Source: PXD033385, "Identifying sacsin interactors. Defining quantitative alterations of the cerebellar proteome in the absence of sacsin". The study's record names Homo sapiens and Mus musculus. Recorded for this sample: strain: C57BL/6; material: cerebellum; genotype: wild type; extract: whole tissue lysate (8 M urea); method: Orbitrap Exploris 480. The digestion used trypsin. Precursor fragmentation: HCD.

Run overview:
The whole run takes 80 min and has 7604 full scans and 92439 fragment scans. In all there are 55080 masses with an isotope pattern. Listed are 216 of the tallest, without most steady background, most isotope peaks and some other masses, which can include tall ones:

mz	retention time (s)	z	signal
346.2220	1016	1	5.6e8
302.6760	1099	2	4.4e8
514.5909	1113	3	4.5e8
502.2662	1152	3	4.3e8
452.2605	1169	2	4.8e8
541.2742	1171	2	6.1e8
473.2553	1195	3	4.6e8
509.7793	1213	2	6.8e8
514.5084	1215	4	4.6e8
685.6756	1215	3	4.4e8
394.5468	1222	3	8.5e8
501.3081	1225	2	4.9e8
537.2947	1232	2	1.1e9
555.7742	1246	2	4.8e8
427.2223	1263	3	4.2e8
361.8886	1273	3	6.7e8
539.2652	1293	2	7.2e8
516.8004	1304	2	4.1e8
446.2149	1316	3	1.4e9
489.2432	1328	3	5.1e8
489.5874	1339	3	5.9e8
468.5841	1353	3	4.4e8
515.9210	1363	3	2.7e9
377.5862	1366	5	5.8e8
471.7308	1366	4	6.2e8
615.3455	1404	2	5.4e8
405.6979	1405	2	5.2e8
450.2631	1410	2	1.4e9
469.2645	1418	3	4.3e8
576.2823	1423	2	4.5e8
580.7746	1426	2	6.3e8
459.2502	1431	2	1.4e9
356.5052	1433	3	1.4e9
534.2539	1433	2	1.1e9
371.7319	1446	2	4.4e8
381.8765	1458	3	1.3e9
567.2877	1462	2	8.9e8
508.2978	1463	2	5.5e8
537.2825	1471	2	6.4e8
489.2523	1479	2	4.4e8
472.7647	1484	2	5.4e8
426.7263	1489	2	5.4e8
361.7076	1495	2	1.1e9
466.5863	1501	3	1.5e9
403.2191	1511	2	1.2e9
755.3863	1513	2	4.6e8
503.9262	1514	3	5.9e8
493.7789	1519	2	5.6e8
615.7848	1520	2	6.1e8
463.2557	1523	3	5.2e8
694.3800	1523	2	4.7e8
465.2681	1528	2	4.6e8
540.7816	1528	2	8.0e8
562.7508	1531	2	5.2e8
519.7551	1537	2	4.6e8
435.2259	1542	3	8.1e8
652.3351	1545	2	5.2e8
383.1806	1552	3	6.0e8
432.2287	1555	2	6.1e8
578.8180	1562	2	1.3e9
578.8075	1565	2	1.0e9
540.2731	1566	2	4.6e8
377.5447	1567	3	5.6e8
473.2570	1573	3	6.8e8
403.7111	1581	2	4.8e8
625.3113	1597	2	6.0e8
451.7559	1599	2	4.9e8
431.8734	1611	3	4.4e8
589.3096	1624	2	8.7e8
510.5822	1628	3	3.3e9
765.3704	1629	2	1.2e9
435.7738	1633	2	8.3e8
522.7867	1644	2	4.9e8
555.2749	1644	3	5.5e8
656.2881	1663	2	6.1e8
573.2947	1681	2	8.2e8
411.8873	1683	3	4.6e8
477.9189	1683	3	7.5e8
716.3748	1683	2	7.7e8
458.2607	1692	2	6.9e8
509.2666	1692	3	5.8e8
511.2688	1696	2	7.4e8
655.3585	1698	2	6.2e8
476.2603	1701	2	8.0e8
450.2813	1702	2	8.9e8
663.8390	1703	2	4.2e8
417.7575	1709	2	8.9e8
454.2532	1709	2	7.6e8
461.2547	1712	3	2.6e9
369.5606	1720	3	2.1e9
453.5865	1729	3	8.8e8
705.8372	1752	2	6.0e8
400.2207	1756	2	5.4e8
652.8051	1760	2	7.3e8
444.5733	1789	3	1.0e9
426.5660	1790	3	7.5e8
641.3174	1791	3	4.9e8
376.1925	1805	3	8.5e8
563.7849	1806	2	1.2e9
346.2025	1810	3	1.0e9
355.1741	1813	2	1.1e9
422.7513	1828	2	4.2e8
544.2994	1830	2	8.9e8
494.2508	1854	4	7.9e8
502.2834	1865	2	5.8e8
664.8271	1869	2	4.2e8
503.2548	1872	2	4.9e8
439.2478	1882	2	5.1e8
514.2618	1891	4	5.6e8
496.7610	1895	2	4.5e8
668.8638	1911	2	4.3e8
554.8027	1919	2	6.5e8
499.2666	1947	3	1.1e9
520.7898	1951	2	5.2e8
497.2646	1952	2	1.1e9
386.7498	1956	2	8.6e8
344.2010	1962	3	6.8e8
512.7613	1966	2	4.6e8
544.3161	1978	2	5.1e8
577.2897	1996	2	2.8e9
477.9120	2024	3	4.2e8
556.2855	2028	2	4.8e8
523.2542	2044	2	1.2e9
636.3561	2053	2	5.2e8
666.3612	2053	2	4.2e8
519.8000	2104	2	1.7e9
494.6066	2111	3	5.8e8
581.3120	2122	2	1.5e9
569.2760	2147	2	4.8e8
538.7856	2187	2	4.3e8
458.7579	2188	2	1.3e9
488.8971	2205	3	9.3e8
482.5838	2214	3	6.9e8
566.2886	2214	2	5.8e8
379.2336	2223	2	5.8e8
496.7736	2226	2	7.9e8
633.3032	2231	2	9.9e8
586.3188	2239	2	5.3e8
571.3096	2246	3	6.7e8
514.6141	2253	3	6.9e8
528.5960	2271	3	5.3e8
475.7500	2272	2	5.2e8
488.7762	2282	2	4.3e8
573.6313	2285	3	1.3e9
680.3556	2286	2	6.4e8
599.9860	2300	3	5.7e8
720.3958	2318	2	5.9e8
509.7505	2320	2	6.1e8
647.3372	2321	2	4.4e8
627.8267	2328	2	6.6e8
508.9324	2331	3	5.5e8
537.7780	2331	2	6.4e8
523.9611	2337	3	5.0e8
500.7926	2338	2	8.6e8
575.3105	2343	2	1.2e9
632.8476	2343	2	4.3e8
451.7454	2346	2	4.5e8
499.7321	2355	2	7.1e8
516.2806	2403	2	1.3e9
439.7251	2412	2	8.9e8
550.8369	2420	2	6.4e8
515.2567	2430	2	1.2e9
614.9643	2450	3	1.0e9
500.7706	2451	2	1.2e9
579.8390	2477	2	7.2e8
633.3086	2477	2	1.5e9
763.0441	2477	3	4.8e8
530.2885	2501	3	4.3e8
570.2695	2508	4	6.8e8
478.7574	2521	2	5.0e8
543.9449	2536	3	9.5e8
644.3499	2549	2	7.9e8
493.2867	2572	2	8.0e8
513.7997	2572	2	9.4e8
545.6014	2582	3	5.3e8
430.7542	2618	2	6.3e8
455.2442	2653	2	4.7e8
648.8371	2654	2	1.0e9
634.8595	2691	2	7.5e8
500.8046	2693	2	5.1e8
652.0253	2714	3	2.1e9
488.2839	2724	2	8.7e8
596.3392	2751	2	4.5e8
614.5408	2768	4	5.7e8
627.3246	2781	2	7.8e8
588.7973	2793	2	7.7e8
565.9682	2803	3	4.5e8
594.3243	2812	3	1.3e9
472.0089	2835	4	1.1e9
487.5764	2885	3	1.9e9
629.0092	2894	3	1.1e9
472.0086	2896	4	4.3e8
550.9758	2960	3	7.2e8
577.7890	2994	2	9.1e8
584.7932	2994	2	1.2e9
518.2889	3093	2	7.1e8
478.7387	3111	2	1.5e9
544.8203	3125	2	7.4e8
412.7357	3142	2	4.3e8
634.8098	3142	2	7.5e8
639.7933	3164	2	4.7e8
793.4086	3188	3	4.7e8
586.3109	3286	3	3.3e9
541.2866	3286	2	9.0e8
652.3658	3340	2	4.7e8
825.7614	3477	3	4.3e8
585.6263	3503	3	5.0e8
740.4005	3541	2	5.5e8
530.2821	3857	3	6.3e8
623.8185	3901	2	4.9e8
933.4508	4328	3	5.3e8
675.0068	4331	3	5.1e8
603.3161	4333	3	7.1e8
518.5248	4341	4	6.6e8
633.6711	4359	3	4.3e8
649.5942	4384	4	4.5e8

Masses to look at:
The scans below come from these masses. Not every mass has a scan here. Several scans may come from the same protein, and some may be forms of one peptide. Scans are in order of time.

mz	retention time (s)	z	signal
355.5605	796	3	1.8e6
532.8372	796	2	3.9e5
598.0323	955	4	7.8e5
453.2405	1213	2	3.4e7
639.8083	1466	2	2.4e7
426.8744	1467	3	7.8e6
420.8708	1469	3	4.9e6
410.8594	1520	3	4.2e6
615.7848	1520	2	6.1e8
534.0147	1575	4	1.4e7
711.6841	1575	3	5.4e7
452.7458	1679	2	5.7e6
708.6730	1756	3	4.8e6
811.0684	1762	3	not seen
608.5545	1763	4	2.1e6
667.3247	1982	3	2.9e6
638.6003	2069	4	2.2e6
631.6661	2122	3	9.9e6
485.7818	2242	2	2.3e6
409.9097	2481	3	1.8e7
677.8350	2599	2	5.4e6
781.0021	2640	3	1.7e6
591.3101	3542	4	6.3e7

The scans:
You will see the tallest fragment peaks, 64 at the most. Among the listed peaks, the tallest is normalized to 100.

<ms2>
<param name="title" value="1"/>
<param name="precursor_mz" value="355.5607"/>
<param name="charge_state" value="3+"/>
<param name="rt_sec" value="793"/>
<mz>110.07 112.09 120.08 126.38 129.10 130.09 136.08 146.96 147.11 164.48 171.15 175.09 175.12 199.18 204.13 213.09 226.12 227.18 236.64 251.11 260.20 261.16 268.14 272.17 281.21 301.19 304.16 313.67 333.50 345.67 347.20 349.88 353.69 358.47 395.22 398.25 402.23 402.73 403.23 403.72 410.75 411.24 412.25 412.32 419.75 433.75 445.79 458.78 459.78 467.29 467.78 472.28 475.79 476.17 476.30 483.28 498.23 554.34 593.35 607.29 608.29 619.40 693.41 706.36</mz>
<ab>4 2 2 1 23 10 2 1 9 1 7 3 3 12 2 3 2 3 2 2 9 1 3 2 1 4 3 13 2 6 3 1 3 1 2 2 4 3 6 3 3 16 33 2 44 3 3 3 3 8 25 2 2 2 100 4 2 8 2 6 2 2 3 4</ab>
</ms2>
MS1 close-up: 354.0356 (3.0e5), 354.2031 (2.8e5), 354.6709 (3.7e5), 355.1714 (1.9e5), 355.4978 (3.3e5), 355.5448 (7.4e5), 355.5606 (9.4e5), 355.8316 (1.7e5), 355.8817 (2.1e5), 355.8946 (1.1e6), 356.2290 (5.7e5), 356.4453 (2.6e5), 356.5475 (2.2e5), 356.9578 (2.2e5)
Fragment assignments: {"Imm-R-NH3": 112.09, "y1-H2O": 129.10, "y1-NH3": 130.09, "y1": 147.11, "a2": 199.18, "y2": 204.13, "b2": 227.18, "y3": 301.19, "precursor-NH3 3+": 349.88, "LQR internal": 398.25, "y7-NH3 2+": 411.24, "y7 2+": 419.75, "b8 2+": 459.78, "y8-NH3 2+": 467.78, "y8 2+": 476.30, "y5": 554.34, "y6-NH3": 693.41}
Best match: LLQRPRPGK
P(correct): 99%
Protein: Caskin-1 (Caskin1, Q6P9K8)

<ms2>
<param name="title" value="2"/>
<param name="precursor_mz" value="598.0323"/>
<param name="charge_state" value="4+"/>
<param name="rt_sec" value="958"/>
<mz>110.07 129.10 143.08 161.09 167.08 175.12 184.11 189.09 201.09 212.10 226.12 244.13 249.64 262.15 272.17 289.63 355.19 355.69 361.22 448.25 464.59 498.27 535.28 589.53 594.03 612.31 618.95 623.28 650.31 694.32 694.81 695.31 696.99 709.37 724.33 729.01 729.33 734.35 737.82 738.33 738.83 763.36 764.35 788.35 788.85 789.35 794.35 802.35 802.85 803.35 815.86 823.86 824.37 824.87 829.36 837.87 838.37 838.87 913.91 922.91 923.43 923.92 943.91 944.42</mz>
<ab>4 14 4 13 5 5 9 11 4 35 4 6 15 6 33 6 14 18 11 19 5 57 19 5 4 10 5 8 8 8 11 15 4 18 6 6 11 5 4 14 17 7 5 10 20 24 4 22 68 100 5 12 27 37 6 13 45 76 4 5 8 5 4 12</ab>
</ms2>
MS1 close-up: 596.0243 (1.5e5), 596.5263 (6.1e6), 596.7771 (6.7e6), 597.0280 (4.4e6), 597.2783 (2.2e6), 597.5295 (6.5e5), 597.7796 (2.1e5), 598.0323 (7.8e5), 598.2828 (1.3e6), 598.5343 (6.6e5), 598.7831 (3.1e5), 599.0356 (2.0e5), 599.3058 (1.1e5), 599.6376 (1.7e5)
Fragment assignments: {"Imm-H": 110.07, "a2": 161.09, "y1": 175.12, "b2": 189.09, "y2": 262.15, "y3": 361.22, "y4": 448.25, "y5": 535.28, "b16 3+": 618.95, "y6": 650.31, "y19 3+": 734.35, "y20 3+": 763.36, "y7": 764.35, "y14 2+": 823.86, "y16-H2O 2+": 913.91, "y16 2+": 922.91}
Best match: TSLDKPTEHTKEEENDSSVSR
P(correct): 90%
Protein: Sentrin-specific protease 7 (Senp7, Q8BUH8)

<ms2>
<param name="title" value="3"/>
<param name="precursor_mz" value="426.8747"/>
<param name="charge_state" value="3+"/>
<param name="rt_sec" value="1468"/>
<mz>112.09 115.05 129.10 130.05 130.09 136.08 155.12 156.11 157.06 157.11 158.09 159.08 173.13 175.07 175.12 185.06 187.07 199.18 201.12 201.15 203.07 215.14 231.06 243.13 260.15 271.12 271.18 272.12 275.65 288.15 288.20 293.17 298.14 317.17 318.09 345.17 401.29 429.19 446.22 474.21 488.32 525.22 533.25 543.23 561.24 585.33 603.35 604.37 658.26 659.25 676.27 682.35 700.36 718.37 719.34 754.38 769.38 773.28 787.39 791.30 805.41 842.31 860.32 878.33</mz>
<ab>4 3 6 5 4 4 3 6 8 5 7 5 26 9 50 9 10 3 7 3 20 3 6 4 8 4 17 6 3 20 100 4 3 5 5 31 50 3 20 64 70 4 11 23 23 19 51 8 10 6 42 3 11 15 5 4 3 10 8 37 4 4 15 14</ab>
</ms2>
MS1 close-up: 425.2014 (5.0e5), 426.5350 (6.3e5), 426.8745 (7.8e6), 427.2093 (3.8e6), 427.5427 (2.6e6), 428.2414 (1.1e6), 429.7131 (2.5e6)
Fragment assignments: {"Imm-R-NH3": 112.09, "y1-H2O": 157.11, "y1-NH3": 158.09, "GE-CO internal": 159.08, "SI-CO internal": 173.13, "SD-CO internal": 175.07, "y1": 175.12, "SD-H2O internal": 185.06, "GE internal": 187.07, "SI internal": 201.12, "y3 2+": 201.15, "SD internal": 203.07, "DD internal": 231.06, "a2": 260.15, "b2-NH3": 271.12, "y2-NH3": 271.18, "b5-H2O 2+": 272.12, "b2": 288.15, "y2": 288.20, "y5-H2O 2+": 293.17, "a3": 317.17, "SDD internal": 318.09, "b3": 345.17, "y3": 401.29, "a4": 446.22, "b4": 474.21, "y4": 488.32, "a5": 533.25, "b5-H2O": 543.23, "b5": 561.24, "y5-H2O": 585.33, "y5": 603.35, "b6-H2O": 658.26, "b6-NH3": 659.25, "b6": 676.27, "y6-H2O": 700.36, "y6": 718.37, "b7-H2O": 773.28, "y7-H2O": 787.39, "b7": 791.30, "y7": 805.41, "b8-H2O": 860.32, "b8": 878.33}
Best match: RMGESDDSILR
P(correct): 99%
Protein: Small ribosomal subunit protein eS21 (Rps21, Q9CQR2)

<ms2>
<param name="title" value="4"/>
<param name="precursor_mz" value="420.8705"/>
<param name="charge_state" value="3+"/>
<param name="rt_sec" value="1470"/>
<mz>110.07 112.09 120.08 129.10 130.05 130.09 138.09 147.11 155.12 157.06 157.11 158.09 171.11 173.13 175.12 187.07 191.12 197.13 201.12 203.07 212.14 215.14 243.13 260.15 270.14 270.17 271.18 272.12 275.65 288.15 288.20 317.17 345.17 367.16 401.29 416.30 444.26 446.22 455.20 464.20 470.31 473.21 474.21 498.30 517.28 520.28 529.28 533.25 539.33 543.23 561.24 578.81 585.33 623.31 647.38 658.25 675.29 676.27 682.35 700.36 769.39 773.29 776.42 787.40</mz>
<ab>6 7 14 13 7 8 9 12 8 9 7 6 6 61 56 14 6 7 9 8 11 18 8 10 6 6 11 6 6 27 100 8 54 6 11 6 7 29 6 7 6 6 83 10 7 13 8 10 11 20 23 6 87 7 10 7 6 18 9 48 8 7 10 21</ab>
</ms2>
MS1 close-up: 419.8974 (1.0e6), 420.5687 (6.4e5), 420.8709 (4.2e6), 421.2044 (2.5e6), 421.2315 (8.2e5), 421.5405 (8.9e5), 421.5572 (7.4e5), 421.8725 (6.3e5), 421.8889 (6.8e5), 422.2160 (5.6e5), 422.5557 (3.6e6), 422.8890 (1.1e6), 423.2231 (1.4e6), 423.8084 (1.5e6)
Fragment assignments: {"Imm-R-NH3": 112.09, "y1-H2O": 157.11, "y1-NH3": 158.09, "y1": 175.12, "GE internal": 187.07, "SD internal": 203.07, "a2": 260.15, "b2-H2O": 270.14, "y2-NH3": 271.18, "b5-H2O 2+": 272.12, "b2": 288.15, "y2": 288.20, "a3": 317.17, "b3": 345.17, "y3": 401.29, "a4": 446.22, "y4": 470.31, "b4": 474.21, "a5": 533.25, "b5-H2O": 543.23, "b5": 561.24, "y5": 585.33, "b6-H2O": 658.25, "b6": 676.27, "y6-H2O": 682.35, "y6": 700.36, "y7-H2O": 769.39, "b7-H2O": 773.29, "y7": 787.40}
Best match: RMGESDDS[Dehydrated]ILR
P(correct): 45%
Runners-up: RMGESDD[Dehydrated]SILR - 40%
Too few site-determining ions to place the modification firmly.
Protein: Small ribosomal subunit protein eS21 (Rps21, Q9CQR2)

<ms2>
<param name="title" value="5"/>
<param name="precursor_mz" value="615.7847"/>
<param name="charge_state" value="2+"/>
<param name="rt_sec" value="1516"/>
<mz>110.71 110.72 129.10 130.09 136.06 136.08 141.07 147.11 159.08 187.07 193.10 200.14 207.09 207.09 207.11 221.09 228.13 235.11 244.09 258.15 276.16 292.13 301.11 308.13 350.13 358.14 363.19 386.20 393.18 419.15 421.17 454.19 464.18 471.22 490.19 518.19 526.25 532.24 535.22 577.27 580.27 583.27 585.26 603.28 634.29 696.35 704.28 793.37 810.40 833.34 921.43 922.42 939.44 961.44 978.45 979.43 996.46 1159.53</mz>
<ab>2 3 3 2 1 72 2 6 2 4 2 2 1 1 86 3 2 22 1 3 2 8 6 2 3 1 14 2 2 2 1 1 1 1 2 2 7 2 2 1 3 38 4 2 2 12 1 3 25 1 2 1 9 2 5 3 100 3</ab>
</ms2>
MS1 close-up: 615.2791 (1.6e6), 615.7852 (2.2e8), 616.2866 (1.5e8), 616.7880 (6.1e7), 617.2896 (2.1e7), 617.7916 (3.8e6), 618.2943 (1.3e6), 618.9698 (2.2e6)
Fragment assignments: {"y1-H2O": 129.10, "y1-NH3": 130.09, "Imm-Y": 136.08, "y1": 147.11, "GE-CO internal": 159.08, "GE internal": 187.07, "YG-CO internal": 193.10, "NI-CO internal": 200.14, "a2": 207.11, "YG internal": 221.09, "NI internal": 228.13, "b2": 235.11, "EN internal": 244.09, "y2-H2O": 258.15, "y2": 276.16, "b3": 292.13, "GEN internal": 301.11, "GYS internal": 308.13, "YGE internal": 350.13, "y3": 363.19, "a4": 393.18, "b4": 421.17, "YGEN internal": 464.18, "b5-NH3": 518.19, "y4": 526.25, "b5": 535.22, "y10 2+": 580.27, "y5": 583.27, "y6": 696.35, "y7-NH3": 793.37, "y7": 810.40, "y8-H2O": 921.43, "y8-NH3": 922.42, "y8": 939.44, "y9-H2O": 978.45, "y9-NH3": 979.43, "y9": 996.46, "y10": 1159.53}
Best match: AYGENIGYSEK
P(correct): 99%
Protein: Sodium/potassium-transporting ATPase subunit beta-1 (Atp1b1, P14094)

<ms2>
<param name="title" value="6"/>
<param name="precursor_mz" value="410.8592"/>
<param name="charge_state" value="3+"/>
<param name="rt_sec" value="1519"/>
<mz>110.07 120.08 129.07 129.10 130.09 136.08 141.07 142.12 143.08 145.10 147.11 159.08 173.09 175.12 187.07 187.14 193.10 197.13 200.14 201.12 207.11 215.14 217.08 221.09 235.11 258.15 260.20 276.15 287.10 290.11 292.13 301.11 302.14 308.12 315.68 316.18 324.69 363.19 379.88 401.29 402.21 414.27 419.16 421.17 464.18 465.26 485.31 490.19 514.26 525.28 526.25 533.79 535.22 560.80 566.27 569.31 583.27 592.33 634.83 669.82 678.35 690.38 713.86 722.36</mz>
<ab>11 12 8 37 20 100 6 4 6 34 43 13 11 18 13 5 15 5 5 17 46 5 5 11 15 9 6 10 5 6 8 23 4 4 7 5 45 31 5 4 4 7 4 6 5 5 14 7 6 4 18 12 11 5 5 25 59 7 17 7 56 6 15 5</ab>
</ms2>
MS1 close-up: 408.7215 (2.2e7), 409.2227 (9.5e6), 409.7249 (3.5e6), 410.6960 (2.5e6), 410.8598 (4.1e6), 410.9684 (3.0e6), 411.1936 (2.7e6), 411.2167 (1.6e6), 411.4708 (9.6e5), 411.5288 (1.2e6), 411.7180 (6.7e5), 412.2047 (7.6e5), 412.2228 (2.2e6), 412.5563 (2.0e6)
Same neutral mass as scan 5, in a different charge state and at about the same time. The peaks in common include scan 5's b3, b4, b5, y1, y2, y3, y4 and y5.
Fragment assignments: {"y1-H2O": 129.10, "y1-NH3": 130.09, "Imm-Y": 136.08, "y1": 147.11, "GE-CO internal": 159.08, "y3-H2O 2+": 173.09, "GE internal": 187.07, "YG-CO internal": 193.10, "a2": 207.11, "SE internal": 217.08, "YG internal": 221.09, "b2": 235.11, "y2-H2O": 258.15, "y2": 276.15, "GYS-H2O internal": 290.11, "b3": 292.13, "GEN internal": 301.11, "GYS internal": 308.12, "y3": 363.19, "b4": 421.17, "YGEN internal": 464.18, "y4": 526.25, "b5": 535.22, "y5": 583.27, "y6-H2O": 678.35}
Best match: AYGENIGYSEK
P(correct): 99%
Protein: Sodium/potassium-transporting ATPase subunit beta-1 (Atp1b1, P14094)

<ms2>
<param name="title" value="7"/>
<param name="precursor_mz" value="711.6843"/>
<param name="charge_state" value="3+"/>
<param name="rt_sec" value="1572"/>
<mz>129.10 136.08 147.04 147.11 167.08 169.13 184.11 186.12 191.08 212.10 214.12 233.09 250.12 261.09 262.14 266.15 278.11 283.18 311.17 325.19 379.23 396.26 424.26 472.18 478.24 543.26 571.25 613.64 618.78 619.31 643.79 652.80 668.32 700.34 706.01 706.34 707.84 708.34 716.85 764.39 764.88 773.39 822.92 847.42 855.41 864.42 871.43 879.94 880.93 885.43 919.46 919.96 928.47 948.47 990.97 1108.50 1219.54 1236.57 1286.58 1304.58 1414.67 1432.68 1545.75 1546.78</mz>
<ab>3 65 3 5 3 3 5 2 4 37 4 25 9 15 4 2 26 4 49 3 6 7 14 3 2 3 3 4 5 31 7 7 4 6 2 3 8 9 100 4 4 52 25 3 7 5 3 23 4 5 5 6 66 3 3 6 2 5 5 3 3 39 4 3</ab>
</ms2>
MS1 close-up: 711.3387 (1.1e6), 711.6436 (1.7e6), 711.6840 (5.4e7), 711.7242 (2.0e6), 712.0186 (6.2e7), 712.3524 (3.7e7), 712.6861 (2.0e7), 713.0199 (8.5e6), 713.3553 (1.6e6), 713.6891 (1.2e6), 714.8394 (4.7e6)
Fragment assignments: {"y1-H2O": 129.10, "Imm-Y": 136.08, "y1": 147.11, "NP-CO internal": 184.11, "GK internal": 186.12, "NP internal": 212.10, "NV internal": 214.12, "a2": 250.12, "b2-NH3": 261.09, "y2": 262.14, "b2": 278.11, "PNV internal": 311.17, "PVQ internal": 325.19, "PNVL internal": 424.26, "b4-NH3": 472.18, "b5-NH3": 571.25, "y10 2+": 618.78, "y16 3+": 619.31, "y11 2+": 668.32, "precursor-NH3 3+": 706.01, "y12-H2O 2+": 707.84, "y12-NH3 2+": 708.34, "y12 2+": 716.85, "y13-H2O 2+": 764.39, "y13-NH3 2+": 764.88, "y13 2+": 773.39, "y14 2+": 822.92, "y7": 847.42, "y15-NH3 2+": 871.43, "y15 2+": 879.94, "y16-H2O 2+": 919.46, "y16-NH3 2+": 919.96, "y16 2+": 928.47, "y8": 948.47, "y9": 1108.50, "y10-NH3": 1219.54, "y10": 1236.57, "y12-H2O": 1414.67, "y12": 1432.68}
Best match: YNPNVLPVQC[Carbamidomethyl]TGKRDEDK
P(correct): 99%
Protein: Sodium/potassium-transporting ATPase subunit beta-1 (Atp1b1, P14094)

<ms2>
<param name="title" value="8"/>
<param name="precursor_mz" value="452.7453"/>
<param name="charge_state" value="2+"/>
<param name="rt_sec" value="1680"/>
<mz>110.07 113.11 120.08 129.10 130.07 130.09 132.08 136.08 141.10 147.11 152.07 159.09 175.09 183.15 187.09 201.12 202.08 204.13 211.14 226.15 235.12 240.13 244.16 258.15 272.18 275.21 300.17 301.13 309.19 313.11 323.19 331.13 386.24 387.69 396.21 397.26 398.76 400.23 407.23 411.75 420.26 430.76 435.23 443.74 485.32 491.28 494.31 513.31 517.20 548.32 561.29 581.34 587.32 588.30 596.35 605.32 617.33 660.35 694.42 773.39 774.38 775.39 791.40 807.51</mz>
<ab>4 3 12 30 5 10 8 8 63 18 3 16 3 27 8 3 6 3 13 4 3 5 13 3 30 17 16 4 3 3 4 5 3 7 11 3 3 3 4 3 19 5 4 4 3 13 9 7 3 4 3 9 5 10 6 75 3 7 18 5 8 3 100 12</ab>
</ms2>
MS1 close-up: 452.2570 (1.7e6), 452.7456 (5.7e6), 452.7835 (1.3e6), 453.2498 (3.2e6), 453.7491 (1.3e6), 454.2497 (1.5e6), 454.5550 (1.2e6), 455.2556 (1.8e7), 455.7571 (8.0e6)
Fragment assignments: {"y1-H2O": 129.10, "y1-NH3": 130.09, "y1": 147.11, "Imm-W": 159.09, "NS internal": 202.08, "EK-H2O internal": 240.13, "EK internal": 258.15, "a2": 272.18, "y2": 275.21, "b2": 300.17, "WN internal": 301.13, "NSE-H2O internal": 313.11, "NSE internal": 331.13, "y3-H2O": 386.24, "y6-NH3 2+": 387.69, "y6 2+": 396.21, "precursor-H2O 2+": 443.74, "y4": 491.28, "WNSE internal": 517.20, "y5-H2O": 587.32, "y5-NH3": 588.30, "y5": 605.32, "y6-H2O": 773.39, "y6-NH3": 774.38, "y6": 791.40}
Best match: IWNSEKK
P(correct): 99%
Protein: Sodium/potassium-transporting ATPase subunit beta-1 (Atp1b1, P14094)

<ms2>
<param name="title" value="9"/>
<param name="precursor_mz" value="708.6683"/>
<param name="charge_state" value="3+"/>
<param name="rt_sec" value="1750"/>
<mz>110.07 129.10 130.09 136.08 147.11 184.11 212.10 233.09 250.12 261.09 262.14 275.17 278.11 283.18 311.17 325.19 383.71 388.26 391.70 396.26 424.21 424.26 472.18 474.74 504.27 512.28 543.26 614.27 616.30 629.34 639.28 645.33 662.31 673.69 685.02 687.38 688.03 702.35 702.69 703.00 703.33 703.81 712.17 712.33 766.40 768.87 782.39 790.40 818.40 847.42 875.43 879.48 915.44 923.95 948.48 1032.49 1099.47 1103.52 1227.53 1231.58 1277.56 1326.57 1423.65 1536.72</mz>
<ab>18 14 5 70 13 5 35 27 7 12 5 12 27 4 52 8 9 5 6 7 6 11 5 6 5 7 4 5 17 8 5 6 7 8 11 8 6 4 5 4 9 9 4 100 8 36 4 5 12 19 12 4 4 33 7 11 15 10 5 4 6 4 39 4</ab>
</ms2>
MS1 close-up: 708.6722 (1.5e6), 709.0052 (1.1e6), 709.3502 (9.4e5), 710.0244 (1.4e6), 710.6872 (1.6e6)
Relative to scan 7, the neutral mass is about 9.05 Da lighter. Recurring here: scan 7's b2, y1, y2, y7 and y8. Moved by the same mass, divided by the ion's charge: that scan's y9 to 1099.47, y10 to 1227.53, y10 2+ to 614.27, y12 to 1423.65, y12 2+ to 712.33.
Fragment assignments: {"y1-H2O": 129.10, "y1-NH3": 130.09, "Imm-Y": 136.08, "y1": 147.11, "NP-CO internal": 184.11, "NP internal": 212.10, "a2": 250.12, "b2-NH3": 261.09, "y2": 262.14, "b2": 278.11, "PNV internal": 311.17, "PVQ internal": 325.19, "PNVL internal": 424.26, "b4-NH3": 472.18, "y8 2+": 474.74, "y10 2+": 614.27, "y16 3+": 616.30, "y5": 662.31, "precursor-NH3 3+": 703.00, "y12-H2O 2+": 703.33, "y12-NH3 2+": 703.81, "y12 2+": 712.33, "y13 2+": 768.87, "y6": 790.40, "y14 2+": 818.40, "y7": 847.42, "y15 2+": 875.43, "b8-H2O": 879.48, "y16-NH3 2+": 915.44, "y16 2+": 923.95, "y8": 948.48, "y9": 1099.47, "y10": 1227.53, "y11": 1326.57, "y12": 1423.65, "y13": 1536.72}
Best match: YNPNVLPVQC[Trioxidation]TGKRDEDK
P(correct): 90%
Protein: Sodium/potassium-transporting ATPase subunit beta-1 (Atp1b1, P14094)

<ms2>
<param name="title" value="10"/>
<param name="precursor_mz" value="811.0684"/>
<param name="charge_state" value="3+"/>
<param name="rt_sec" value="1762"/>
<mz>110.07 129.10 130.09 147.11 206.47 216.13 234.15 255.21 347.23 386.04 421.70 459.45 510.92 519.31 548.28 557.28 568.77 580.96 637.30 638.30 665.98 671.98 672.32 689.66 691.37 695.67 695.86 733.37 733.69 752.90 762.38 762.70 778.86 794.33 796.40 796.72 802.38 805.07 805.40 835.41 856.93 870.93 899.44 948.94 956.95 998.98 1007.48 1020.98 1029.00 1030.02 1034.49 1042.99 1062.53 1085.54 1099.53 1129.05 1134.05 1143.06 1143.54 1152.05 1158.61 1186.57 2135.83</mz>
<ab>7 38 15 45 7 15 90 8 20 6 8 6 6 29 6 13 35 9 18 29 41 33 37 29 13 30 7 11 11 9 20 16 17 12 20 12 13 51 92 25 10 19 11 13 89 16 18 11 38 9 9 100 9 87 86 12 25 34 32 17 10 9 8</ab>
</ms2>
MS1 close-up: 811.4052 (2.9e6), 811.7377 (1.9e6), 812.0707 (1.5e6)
Fragment assignments: {"Imm-H": 110.07, "y1-H2O": 129.10, "y1-NH3": 130.09, "y1": 147.11, "y2-H2O": 216.13, "y2": 234.15, "y3": 347.23, "y5": 519.31, "b9 2+": 568.77, "b10 2+": 637.30, "y7": 691.37, "y14-H2O 2+": 752.90, "b12 2+": 778.86, "precursor-H2O 3+": 805.07, "precursor-NH3 3+": 805.40, "b13 2+": 835.41, "b14 2+": 870.93, "b15 2+": 899.44, "b16 2+": 956.95, "b17-NH3 2+": 998.98, "b17 2+": 1007.48, "b18-NH3 2+": 1034.49, "b18 2+": 1042.99, "b19 2+": 1099.53, "y20-H2O 2+": 1129.05, "b20-H2O 2+": 1134.05, "b20 2+": 1143.06, "y11": 1158.61}
Best match: RYTC[Carbamidomethyl]EQAARHPWIAGDTALSK
P(correct): 99%
Protein: Calcium/calmodulin-dependent protein kinase type 1D (Camk1d, Q8BW96)

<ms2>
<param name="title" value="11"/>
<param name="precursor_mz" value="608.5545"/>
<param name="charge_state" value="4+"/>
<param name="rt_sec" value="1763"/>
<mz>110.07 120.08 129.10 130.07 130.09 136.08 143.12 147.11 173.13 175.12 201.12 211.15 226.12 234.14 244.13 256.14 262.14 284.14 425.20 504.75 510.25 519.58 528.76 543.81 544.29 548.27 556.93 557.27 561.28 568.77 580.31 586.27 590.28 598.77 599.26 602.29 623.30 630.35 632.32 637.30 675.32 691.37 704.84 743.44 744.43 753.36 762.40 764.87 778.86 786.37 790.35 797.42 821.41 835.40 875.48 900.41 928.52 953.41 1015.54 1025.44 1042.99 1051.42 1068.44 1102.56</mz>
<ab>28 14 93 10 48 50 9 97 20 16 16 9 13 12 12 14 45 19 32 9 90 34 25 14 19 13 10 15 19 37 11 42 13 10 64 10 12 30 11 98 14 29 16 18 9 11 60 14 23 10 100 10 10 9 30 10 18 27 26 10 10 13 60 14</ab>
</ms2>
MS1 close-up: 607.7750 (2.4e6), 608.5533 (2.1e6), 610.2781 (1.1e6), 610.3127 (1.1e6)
The same neutral mass as scan 10, at another charge and at about the same time. The peaks in common include scan 10's b9 2+, b10 2+, b12 2+, b13 2+, b18 2+, y1, y2 and y7.
Fragment assignments: {"Imm-H": 110.07, "y1-H2O": 129.10, "y1-NH3": 130.09, "Imm-Y": 136.08, "y1": 147.11, "y4-NH3 2+": 201.12, "y2": 234.14, "b10 3+": 425.20, "b12 3+": 519.58, "y19 4+": 528.76, "b13 3+": 557.27, "b9 2+": 568.77, "b10 2+": 637.30, "y7": 691.37, "y8": 762.40, "b12 2+": 778.86, "y15 2+": 797.42, "b13 2+": 835.40, "y9": 875.48, "b18 2+": 1042.99}
Best match: RYTC[Carbamidomethyl]EQAARHPWIAGDTALSK
P(correct): 90%
Protein: Calcium/calmodulin-dependent protein kinase type 1D (Camk1d, Q8BW96)

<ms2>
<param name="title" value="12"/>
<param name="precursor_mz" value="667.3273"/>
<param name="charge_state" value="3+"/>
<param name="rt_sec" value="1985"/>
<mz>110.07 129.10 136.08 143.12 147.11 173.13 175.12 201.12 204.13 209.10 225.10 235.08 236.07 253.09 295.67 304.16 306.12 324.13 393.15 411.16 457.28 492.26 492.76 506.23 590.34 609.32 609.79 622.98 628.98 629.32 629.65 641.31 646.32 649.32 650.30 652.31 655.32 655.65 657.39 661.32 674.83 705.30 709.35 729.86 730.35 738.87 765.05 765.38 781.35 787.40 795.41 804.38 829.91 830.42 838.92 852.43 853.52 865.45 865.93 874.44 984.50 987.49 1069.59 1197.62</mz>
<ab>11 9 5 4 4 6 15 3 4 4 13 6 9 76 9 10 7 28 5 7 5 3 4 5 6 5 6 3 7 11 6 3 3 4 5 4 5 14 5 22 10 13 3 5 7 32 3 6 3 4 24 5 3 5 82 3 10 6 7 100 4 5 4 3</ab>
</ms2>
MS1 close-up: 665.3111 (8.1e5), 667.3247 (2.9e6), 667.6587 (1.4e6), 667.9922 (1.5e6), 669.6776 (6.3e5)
Fragment assignments: {"Imm-H": 110.07, "SI-CO internal": 173.13, "y1": 175.12, "SI internal": 201.12, "HA internal": 209.10, "a2": 225.10, "b2-H2O": 235.08, "b2": 253.09, "y5 2+": 295.67, "b3-H2O": 306.12, "b3": 324.13, "b4-H2O": 393.15, "b4": 411.16, "b5-H2O": 506.23, "y5": 590.34, "y11 2+": 609.32, "y17 3+": 628.98, "y17 3+ isotope": 629.32, "precursor-H2O 3+": 661.32, "y12 2+": 674.83, "y13-H2O 2+": 729.86, "y13-NH3 2+": 730.35, "y13 2+": 738.87, "y7-NH3": 787.40, "y14 2+": 795.41, "y15-H2O 2+": 829.91, "y15-H2O 2+ isotope": 830.42, "y15 2+": 838.92, "y16-NH3 2+": 865.93, "y16 2+": 874.44, "y9-NH3": 987.49}
Best match: DHASIQMNVAEVDRTTGR
P(correct): 90%
Protein: Small ribosomal subunit protein eS21 (Rps21, Q9CQR2)

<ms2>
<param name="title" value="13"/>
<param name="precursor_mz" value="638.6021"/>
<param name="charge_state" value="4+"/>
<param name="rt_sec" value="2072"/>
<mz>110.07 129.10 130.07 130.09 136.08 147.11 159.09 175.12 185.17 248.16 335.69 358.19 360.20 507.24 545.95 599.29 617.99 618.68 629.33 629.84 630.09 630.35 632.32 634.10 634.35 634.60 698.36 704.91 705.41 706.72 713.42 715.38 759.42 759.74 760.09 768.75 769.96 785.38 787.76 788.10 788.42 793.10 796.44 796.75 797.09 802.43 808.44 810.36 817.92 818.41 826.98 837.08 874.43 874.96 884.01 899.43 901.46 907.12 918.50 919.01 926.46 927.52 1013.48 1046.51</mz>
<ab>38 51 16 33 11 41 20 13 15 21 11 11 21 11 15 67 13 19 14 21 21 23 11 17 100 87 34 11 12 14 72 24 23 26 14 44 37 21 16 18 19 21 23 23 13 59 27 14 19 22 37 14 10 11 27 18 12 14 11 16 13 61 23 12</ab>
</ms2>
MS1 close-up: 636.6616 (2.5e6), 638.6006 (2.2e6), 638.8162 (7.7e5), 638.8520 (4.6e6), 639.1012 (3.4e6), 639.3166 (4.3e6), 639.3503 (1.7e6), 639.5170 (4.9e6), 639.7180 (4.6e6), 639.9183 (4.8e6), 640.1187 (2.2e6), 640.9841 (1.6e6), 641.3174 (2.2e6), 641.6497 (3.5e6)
Fragment assignments: {"y1-H2O": 129.10, "y1-NH3": 130.09, "y1": 147.11, "Imm-W": 159.09, "y2": 248.16, "b10 2+": 507.24, "b6": 599.29, "y16 3+": 618.68, "precursor-H2O 4+": 634.10, "precursor-NH3 4+": 634.35, "precursor-NH3 4+ isotope": 634.60, "b7": 698.36, "y12-NH3 2+": 704.91, "y12-NH3 2+ isotope": 705.41, "b20 3+": 706.72, "y12 2+": 713.42, "b21 3+": 768.75, "y13 2+": 769.96, "b22 3+": 802.43, "y14 2+": 826.98, "y15 2+": 884.01, "b9": 899.43, "y16-NH3 2+": 919.01, "y16 2+": 927.52, "b10": 1013.48}
Best match: NERGAAVSNNIVVRPSRSPLWTK
P(correct): 90%
Protein: Neuronal cell adhesion molecule (Nrcam, Q810U4)

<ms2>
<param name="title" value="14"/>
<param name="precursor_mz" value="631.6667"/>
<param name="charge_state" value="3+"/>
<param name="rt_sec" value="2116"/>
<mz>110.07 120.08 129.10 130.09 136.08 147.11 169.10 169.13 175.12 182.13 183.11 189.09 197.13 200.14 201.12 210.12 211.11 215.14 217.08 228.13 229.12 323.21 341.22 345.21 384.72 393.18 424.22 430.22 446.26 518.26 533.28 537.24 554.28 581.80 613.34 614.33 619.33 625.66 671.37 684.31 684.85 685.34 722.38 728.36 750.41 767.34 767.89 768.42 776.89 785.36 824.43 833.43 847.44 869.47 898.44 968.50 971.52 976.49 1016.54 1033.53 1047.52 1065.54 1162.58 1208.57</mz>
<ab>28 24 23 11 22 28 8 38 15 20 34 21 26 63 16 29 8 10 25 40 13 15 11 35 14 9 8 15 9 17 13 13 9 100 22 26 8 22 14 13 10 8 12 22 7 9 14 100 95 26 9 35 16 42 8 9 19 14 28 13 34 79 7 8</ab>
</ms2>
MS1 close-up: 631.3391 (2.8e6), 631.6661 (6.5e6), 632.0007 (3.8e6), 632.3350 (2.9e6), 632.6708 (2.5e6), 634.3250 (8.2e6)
Fragment assignments: {"Imm-H": 110.07, "Imm-F": 120.08, "y1-H2O": 129.10, "y1-NH3": 130.09, "y1": 147.11, "a2": 200.14, "b2-H2O": 210.12, "b2-NH3": 211.11, "b2": 228.13, "b3-H2O": 323.21, "b3": 341.22, "y3": 345.21, "y7 2+": 384.72, "TPPQ internal": 424.22, "b9-H2O 2+": 430.22, "y4": 446.26, "y15 3+": 518.26, "PSGASH internal": 537.24, "b11-H2O 2+": 554.28, "precursor-H2O 3+": 625.66, "y6": 671.37, "y13 2+": 684.85, "b8-H2O": 722.38, "y14 2+": 728.36, "y7-H2O": 750.41, "y15-H2O 2+": 767.89, "y7": 768.42, "y15 2+": 776.89, "y16-H2O 2+": 824.43, "y16 2+": 833.43, "y8": 869.47, "y9": 1016.54}
Best match: QVLPSGASHFTPPQTPTK
P(correct): 99%
Protein: Caskin-1 (Caskin1, Q6P9K8)

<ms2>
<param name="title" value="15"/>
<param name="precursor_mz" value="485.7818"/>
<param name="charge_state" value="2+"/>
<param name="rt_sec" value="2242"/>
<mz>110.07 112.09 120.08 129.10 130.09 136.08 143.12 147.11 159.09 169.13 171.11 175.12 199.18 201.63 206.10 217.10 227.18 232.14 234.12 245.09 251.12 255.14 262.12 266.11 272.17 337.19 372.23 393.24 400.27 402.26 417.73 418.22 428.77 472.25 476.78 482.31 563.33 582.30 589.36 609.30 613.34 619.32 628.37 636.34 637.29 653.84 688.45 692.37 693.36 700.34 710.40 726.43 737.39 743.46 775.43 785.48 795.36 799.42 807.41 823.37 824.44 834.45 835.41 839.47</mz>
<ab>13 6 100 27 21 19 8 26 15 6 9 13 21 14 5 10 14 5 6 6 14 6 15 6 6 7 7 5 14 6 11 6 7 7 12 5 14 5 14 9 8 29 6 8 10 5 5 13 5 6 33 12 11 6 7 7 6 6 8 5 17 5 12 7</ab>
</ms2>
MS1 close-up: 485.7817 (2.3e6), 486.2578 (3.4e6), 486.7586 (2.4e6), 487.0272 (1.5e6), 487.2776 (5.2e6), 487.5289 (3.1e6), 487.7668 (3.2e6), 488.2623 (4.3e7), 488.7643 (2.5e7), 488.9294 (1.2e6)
Fragment assignments: {"y1-H2O": 129.10, "y1-NH3": 130.09, "y1": 147.11, "a3": 255.14, "b3-NH3": 266.11, "y7 2+": 393.24, "precursor-H2O 2+": 476.78, "y5": 589.36, "b7-H2O": 693.36, "y7": 785.48, "b8-NH3": 807.41, "b8": 824.44}
Best match: QGPVDLTLK
P(correct): 90%
Protein: Oligophrenin-1 (Ophn1, Q99J31)

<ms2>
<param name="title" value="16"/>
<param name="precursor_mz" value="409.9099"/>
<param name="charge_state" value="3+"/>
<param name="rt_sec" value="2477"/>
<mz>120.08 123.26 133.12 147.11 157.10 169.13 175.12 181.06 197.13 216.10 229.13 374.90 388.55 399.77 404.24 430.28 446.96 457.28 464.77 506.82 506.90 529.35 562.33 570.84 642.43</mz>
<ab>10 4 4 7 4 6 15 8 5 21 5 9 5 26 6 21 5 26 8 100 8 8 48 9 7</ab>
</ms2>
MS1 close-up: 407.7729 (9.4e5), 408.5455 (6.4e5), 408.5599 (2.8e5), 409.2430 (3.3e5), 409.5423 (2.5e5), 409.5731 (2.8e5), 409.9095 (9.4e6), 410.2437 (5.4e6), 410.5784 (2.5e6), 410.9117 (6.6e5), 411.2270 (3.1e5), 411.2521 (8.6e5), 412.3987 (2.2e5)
Fragment assignments: {"y1": 175.12, "b2": 216.10, "y2-NH3": 229.13, "y7 2+": 399.77, "precursor-NH3 3+": 404.24, "y4": 430.28, "y8 2+": 457.28, "y9 2+": 506.82, "y5": 529.35, "y10-NH3 2+": 562.33, "y10 2+": 570.84, "y6": 642.43}
Best match: SQVDRLVALAR
P(correct): 99%
Protein: Isochorismatase domain-containing protein 2A (Isoc2a, P85094) (or a close relative)

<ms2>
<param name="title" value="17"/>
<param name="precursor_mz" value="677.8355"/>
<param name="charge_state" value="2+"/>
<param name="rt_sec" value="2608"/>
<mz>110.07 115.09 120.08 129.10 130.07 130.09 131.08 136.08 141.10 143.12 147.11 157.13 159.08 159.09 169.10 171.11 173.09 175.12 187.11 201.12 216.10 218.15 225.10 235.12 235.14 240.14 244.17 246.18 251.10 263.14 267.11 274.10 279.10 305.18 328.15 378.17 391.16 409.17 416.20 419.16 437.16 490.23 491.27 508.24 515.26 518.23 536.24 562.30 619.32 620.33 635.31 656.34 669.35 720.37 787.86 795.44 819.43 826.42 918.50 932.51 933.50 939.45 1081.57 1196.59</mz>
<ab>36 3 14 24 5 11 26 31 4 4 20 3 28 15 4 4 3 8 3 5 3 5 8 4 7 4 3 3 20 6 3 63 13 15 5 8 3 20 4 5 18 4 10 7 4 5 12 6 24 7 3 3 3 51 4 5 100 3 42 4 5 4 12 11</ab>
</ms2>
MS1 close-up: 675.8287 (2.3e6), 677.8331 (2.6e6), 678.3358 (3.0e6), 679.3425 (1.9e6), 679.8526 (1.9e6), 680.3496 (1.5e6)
Fragment assignments: {"y1-H2O": 129.10, "y1-NH3": 130.09, "a2": 131.08, "Imm-Y": 136.08, "y1": 147.11, "b2": 159.08, "Imm-W": 159.09, "y2-NH3": 201.12, "y2": 218.15, "YV-CO internal": 235.14, "DY-CO internal": 251.10, "YV internal": 263.14, "b3": 274.10, "DY internal": 279.10, "y3": 305.18, "DYV internal": 378.17, "a4": 409.17, "TGAW internal": 416.20, "b4-H2O": 419.16, "b4": 437.16, "a5": 508.24, "b5-H2O": 518.23, "b5": 536.24, "y5": 562.30, "y6": 619.32, "y7": 720.37, "y8": 819.43, "y9": 918.50, "y10": 1081.57, "y11": 1196.59}
Best match: SADYVVTGAWSAK
P(correct): 99%
Protein: Phosphoserine aminotransferase (Psat1, Q99K85)

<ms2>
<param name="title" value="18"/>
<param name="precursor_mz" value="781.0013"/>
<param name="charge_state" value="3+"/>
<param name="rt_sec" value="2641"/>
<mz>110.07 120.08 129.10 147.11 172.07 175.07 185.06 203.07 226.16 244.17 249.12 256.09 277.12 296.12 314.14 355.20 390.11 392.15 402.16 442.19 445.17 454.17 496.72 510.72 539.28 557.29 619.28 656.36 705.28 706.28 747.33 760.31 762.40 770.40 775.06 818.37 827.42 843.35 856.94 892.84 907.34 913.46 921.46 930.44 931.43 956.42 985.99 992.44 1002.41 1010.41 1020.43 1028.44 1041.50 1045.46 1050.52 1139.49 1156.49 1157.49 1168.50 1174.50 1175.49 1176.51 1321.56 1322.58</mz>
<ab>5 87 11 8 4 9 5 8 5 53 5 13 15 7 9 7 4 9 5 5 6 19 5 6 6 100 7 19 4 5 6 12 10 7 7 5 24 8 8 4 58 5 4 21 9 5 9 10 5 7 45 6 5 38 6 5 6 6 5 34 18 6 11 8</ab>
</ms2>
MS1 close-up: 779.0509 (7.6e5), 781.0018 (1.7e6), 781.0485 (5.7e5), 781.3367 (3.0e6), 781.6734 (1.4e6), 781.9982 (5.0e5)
Fragment assignments: {"Imm-F": 120.08, "y1-H2O": 129.10, "y1": 147.11, "GN internal": 172.07, "a2": 175.07, "b2-H2O": 185.06, "b2": 203.07, "y2-H2O": 226.16, "y2": 244.17, "FE-CO internal": 249.12, "b3-H2O": 256.09, "FE internal": 277.12, "b6-H2O 2+": 314.14, "y3-H2O": 355.20, "DCGN internal": 390.11, "FED internal": 392.15, "b4": 402.16, "b8-H2O 2+": 445.17, "b8 2+": 454.17, "b9 2+": 510.72, "y5-H2O": 539.28, "y5": 557.29, "y6": 656.36, "b12 2+": 706.28, "b7": 760.31, "y7": 770.40, "y8": 827.42, "b8-CH4SO": 843.35, "b16 2+": 892.84, "b8": 907.34, "y9": 930.44, "b9-H2O": 1002.41, "b9": 1020.43, "y10-NH3": 1028.44, "y10": 1045.46, "y11-H2O": 1156.49, "y11-NH3": 1157.49, "y11": 1174.50, "y12": 1321.56}
Best match: DSAQKDDM[Oxidation]IFEDCGNVPSEPK
P(correct): 99%
Protein: Sodium/potassium-transporting ATPase subunit beta-1 (Atp1b1, P14094)

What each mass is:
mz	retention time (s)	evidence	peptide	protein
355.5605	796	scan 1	LLQRPRPGK	Caskin1
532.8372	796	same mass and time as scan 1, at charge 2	LLQRPRPGK	Caskin1
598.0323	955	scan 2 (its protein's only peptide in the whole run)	TSLDKPTEHTKEEENDSSVSR	Senp7 (rests on one peptide)
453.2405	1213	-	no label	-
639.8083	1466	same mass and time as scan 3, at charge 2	RMGESDDSILR	Rps21
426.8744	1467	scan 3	RMGESDDSILR	Rps21
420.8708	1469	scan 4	RMGESDDS[Dehydrated]ILR (site uncertain)	Rps21
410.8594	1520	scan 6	AYGENIGYSEK	Atp1b1
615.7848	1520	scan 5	AYGENIGYSEK	Atp1b1
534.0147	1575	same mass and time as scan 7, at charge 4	YNPNVLPVQC[Carbamidomethyl]TGKRDEDK	Atp1b1
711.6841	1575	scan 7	YNPNVLPVQC[Carbamidomethyl]TGKRDEDK	Atp1b1
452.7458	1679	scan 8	IWNSEKK	Atp1b1
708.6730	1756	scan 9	YNPNVLPVQC[Trioxidation]TGKRDEDK	Atp1b1
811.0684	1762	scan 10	RYTC[Carbamidomethyl]EQAARHPWIAGDTALSK	Camk1d
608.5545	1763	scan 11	RYTC[Carbamidomethyl]EQAARHPWIAGDTALSK	Camk1d
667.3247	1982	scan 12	DHASIQMNVAEVDRTTGR	Rps21
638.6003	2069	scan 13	NERGAAVSNNIVVRPSRSPLWTK	Nrcam
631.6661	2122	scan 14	QVLPSGASHFTPPQTPTK	Caskin1
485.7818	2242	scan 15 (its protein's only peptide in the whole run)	QGPVDLTLK	Ophn1 (rests on one peptide)
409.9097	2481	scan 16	SQVDRLVALAR	Isoc2a (or a close relative)
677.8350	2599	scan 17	SADYVVTGAWSAK	Psat1
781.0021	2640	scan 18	DSAQKDDM[Oxidation]IFEDCGNVPSEPK	Atp1b1
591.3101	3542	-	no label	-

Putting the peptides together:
- Scans 1 and 14: 2 peptides of Caskin-1 (Caskin1, Q6P9K8). These scans cover residues 22-30 and 769-786 of its 1431 residues.
- Scans 3, 4 and 12: 2 peptides of Small ribosomal subunit protein eS21 (Rps21, Q9CQR2). These scans cover residues 28-45 and 61-71 of its 83 residues.
- Scans 5, 6, 7, 8, 9 and 18: 4 peptides of Sodium/potassium-transporting ATPase subunit beta-1 (Atp1b1, P14094). These scans cover residues 16-22, 114-134, 205-222 and 279-289 of its 304 residues.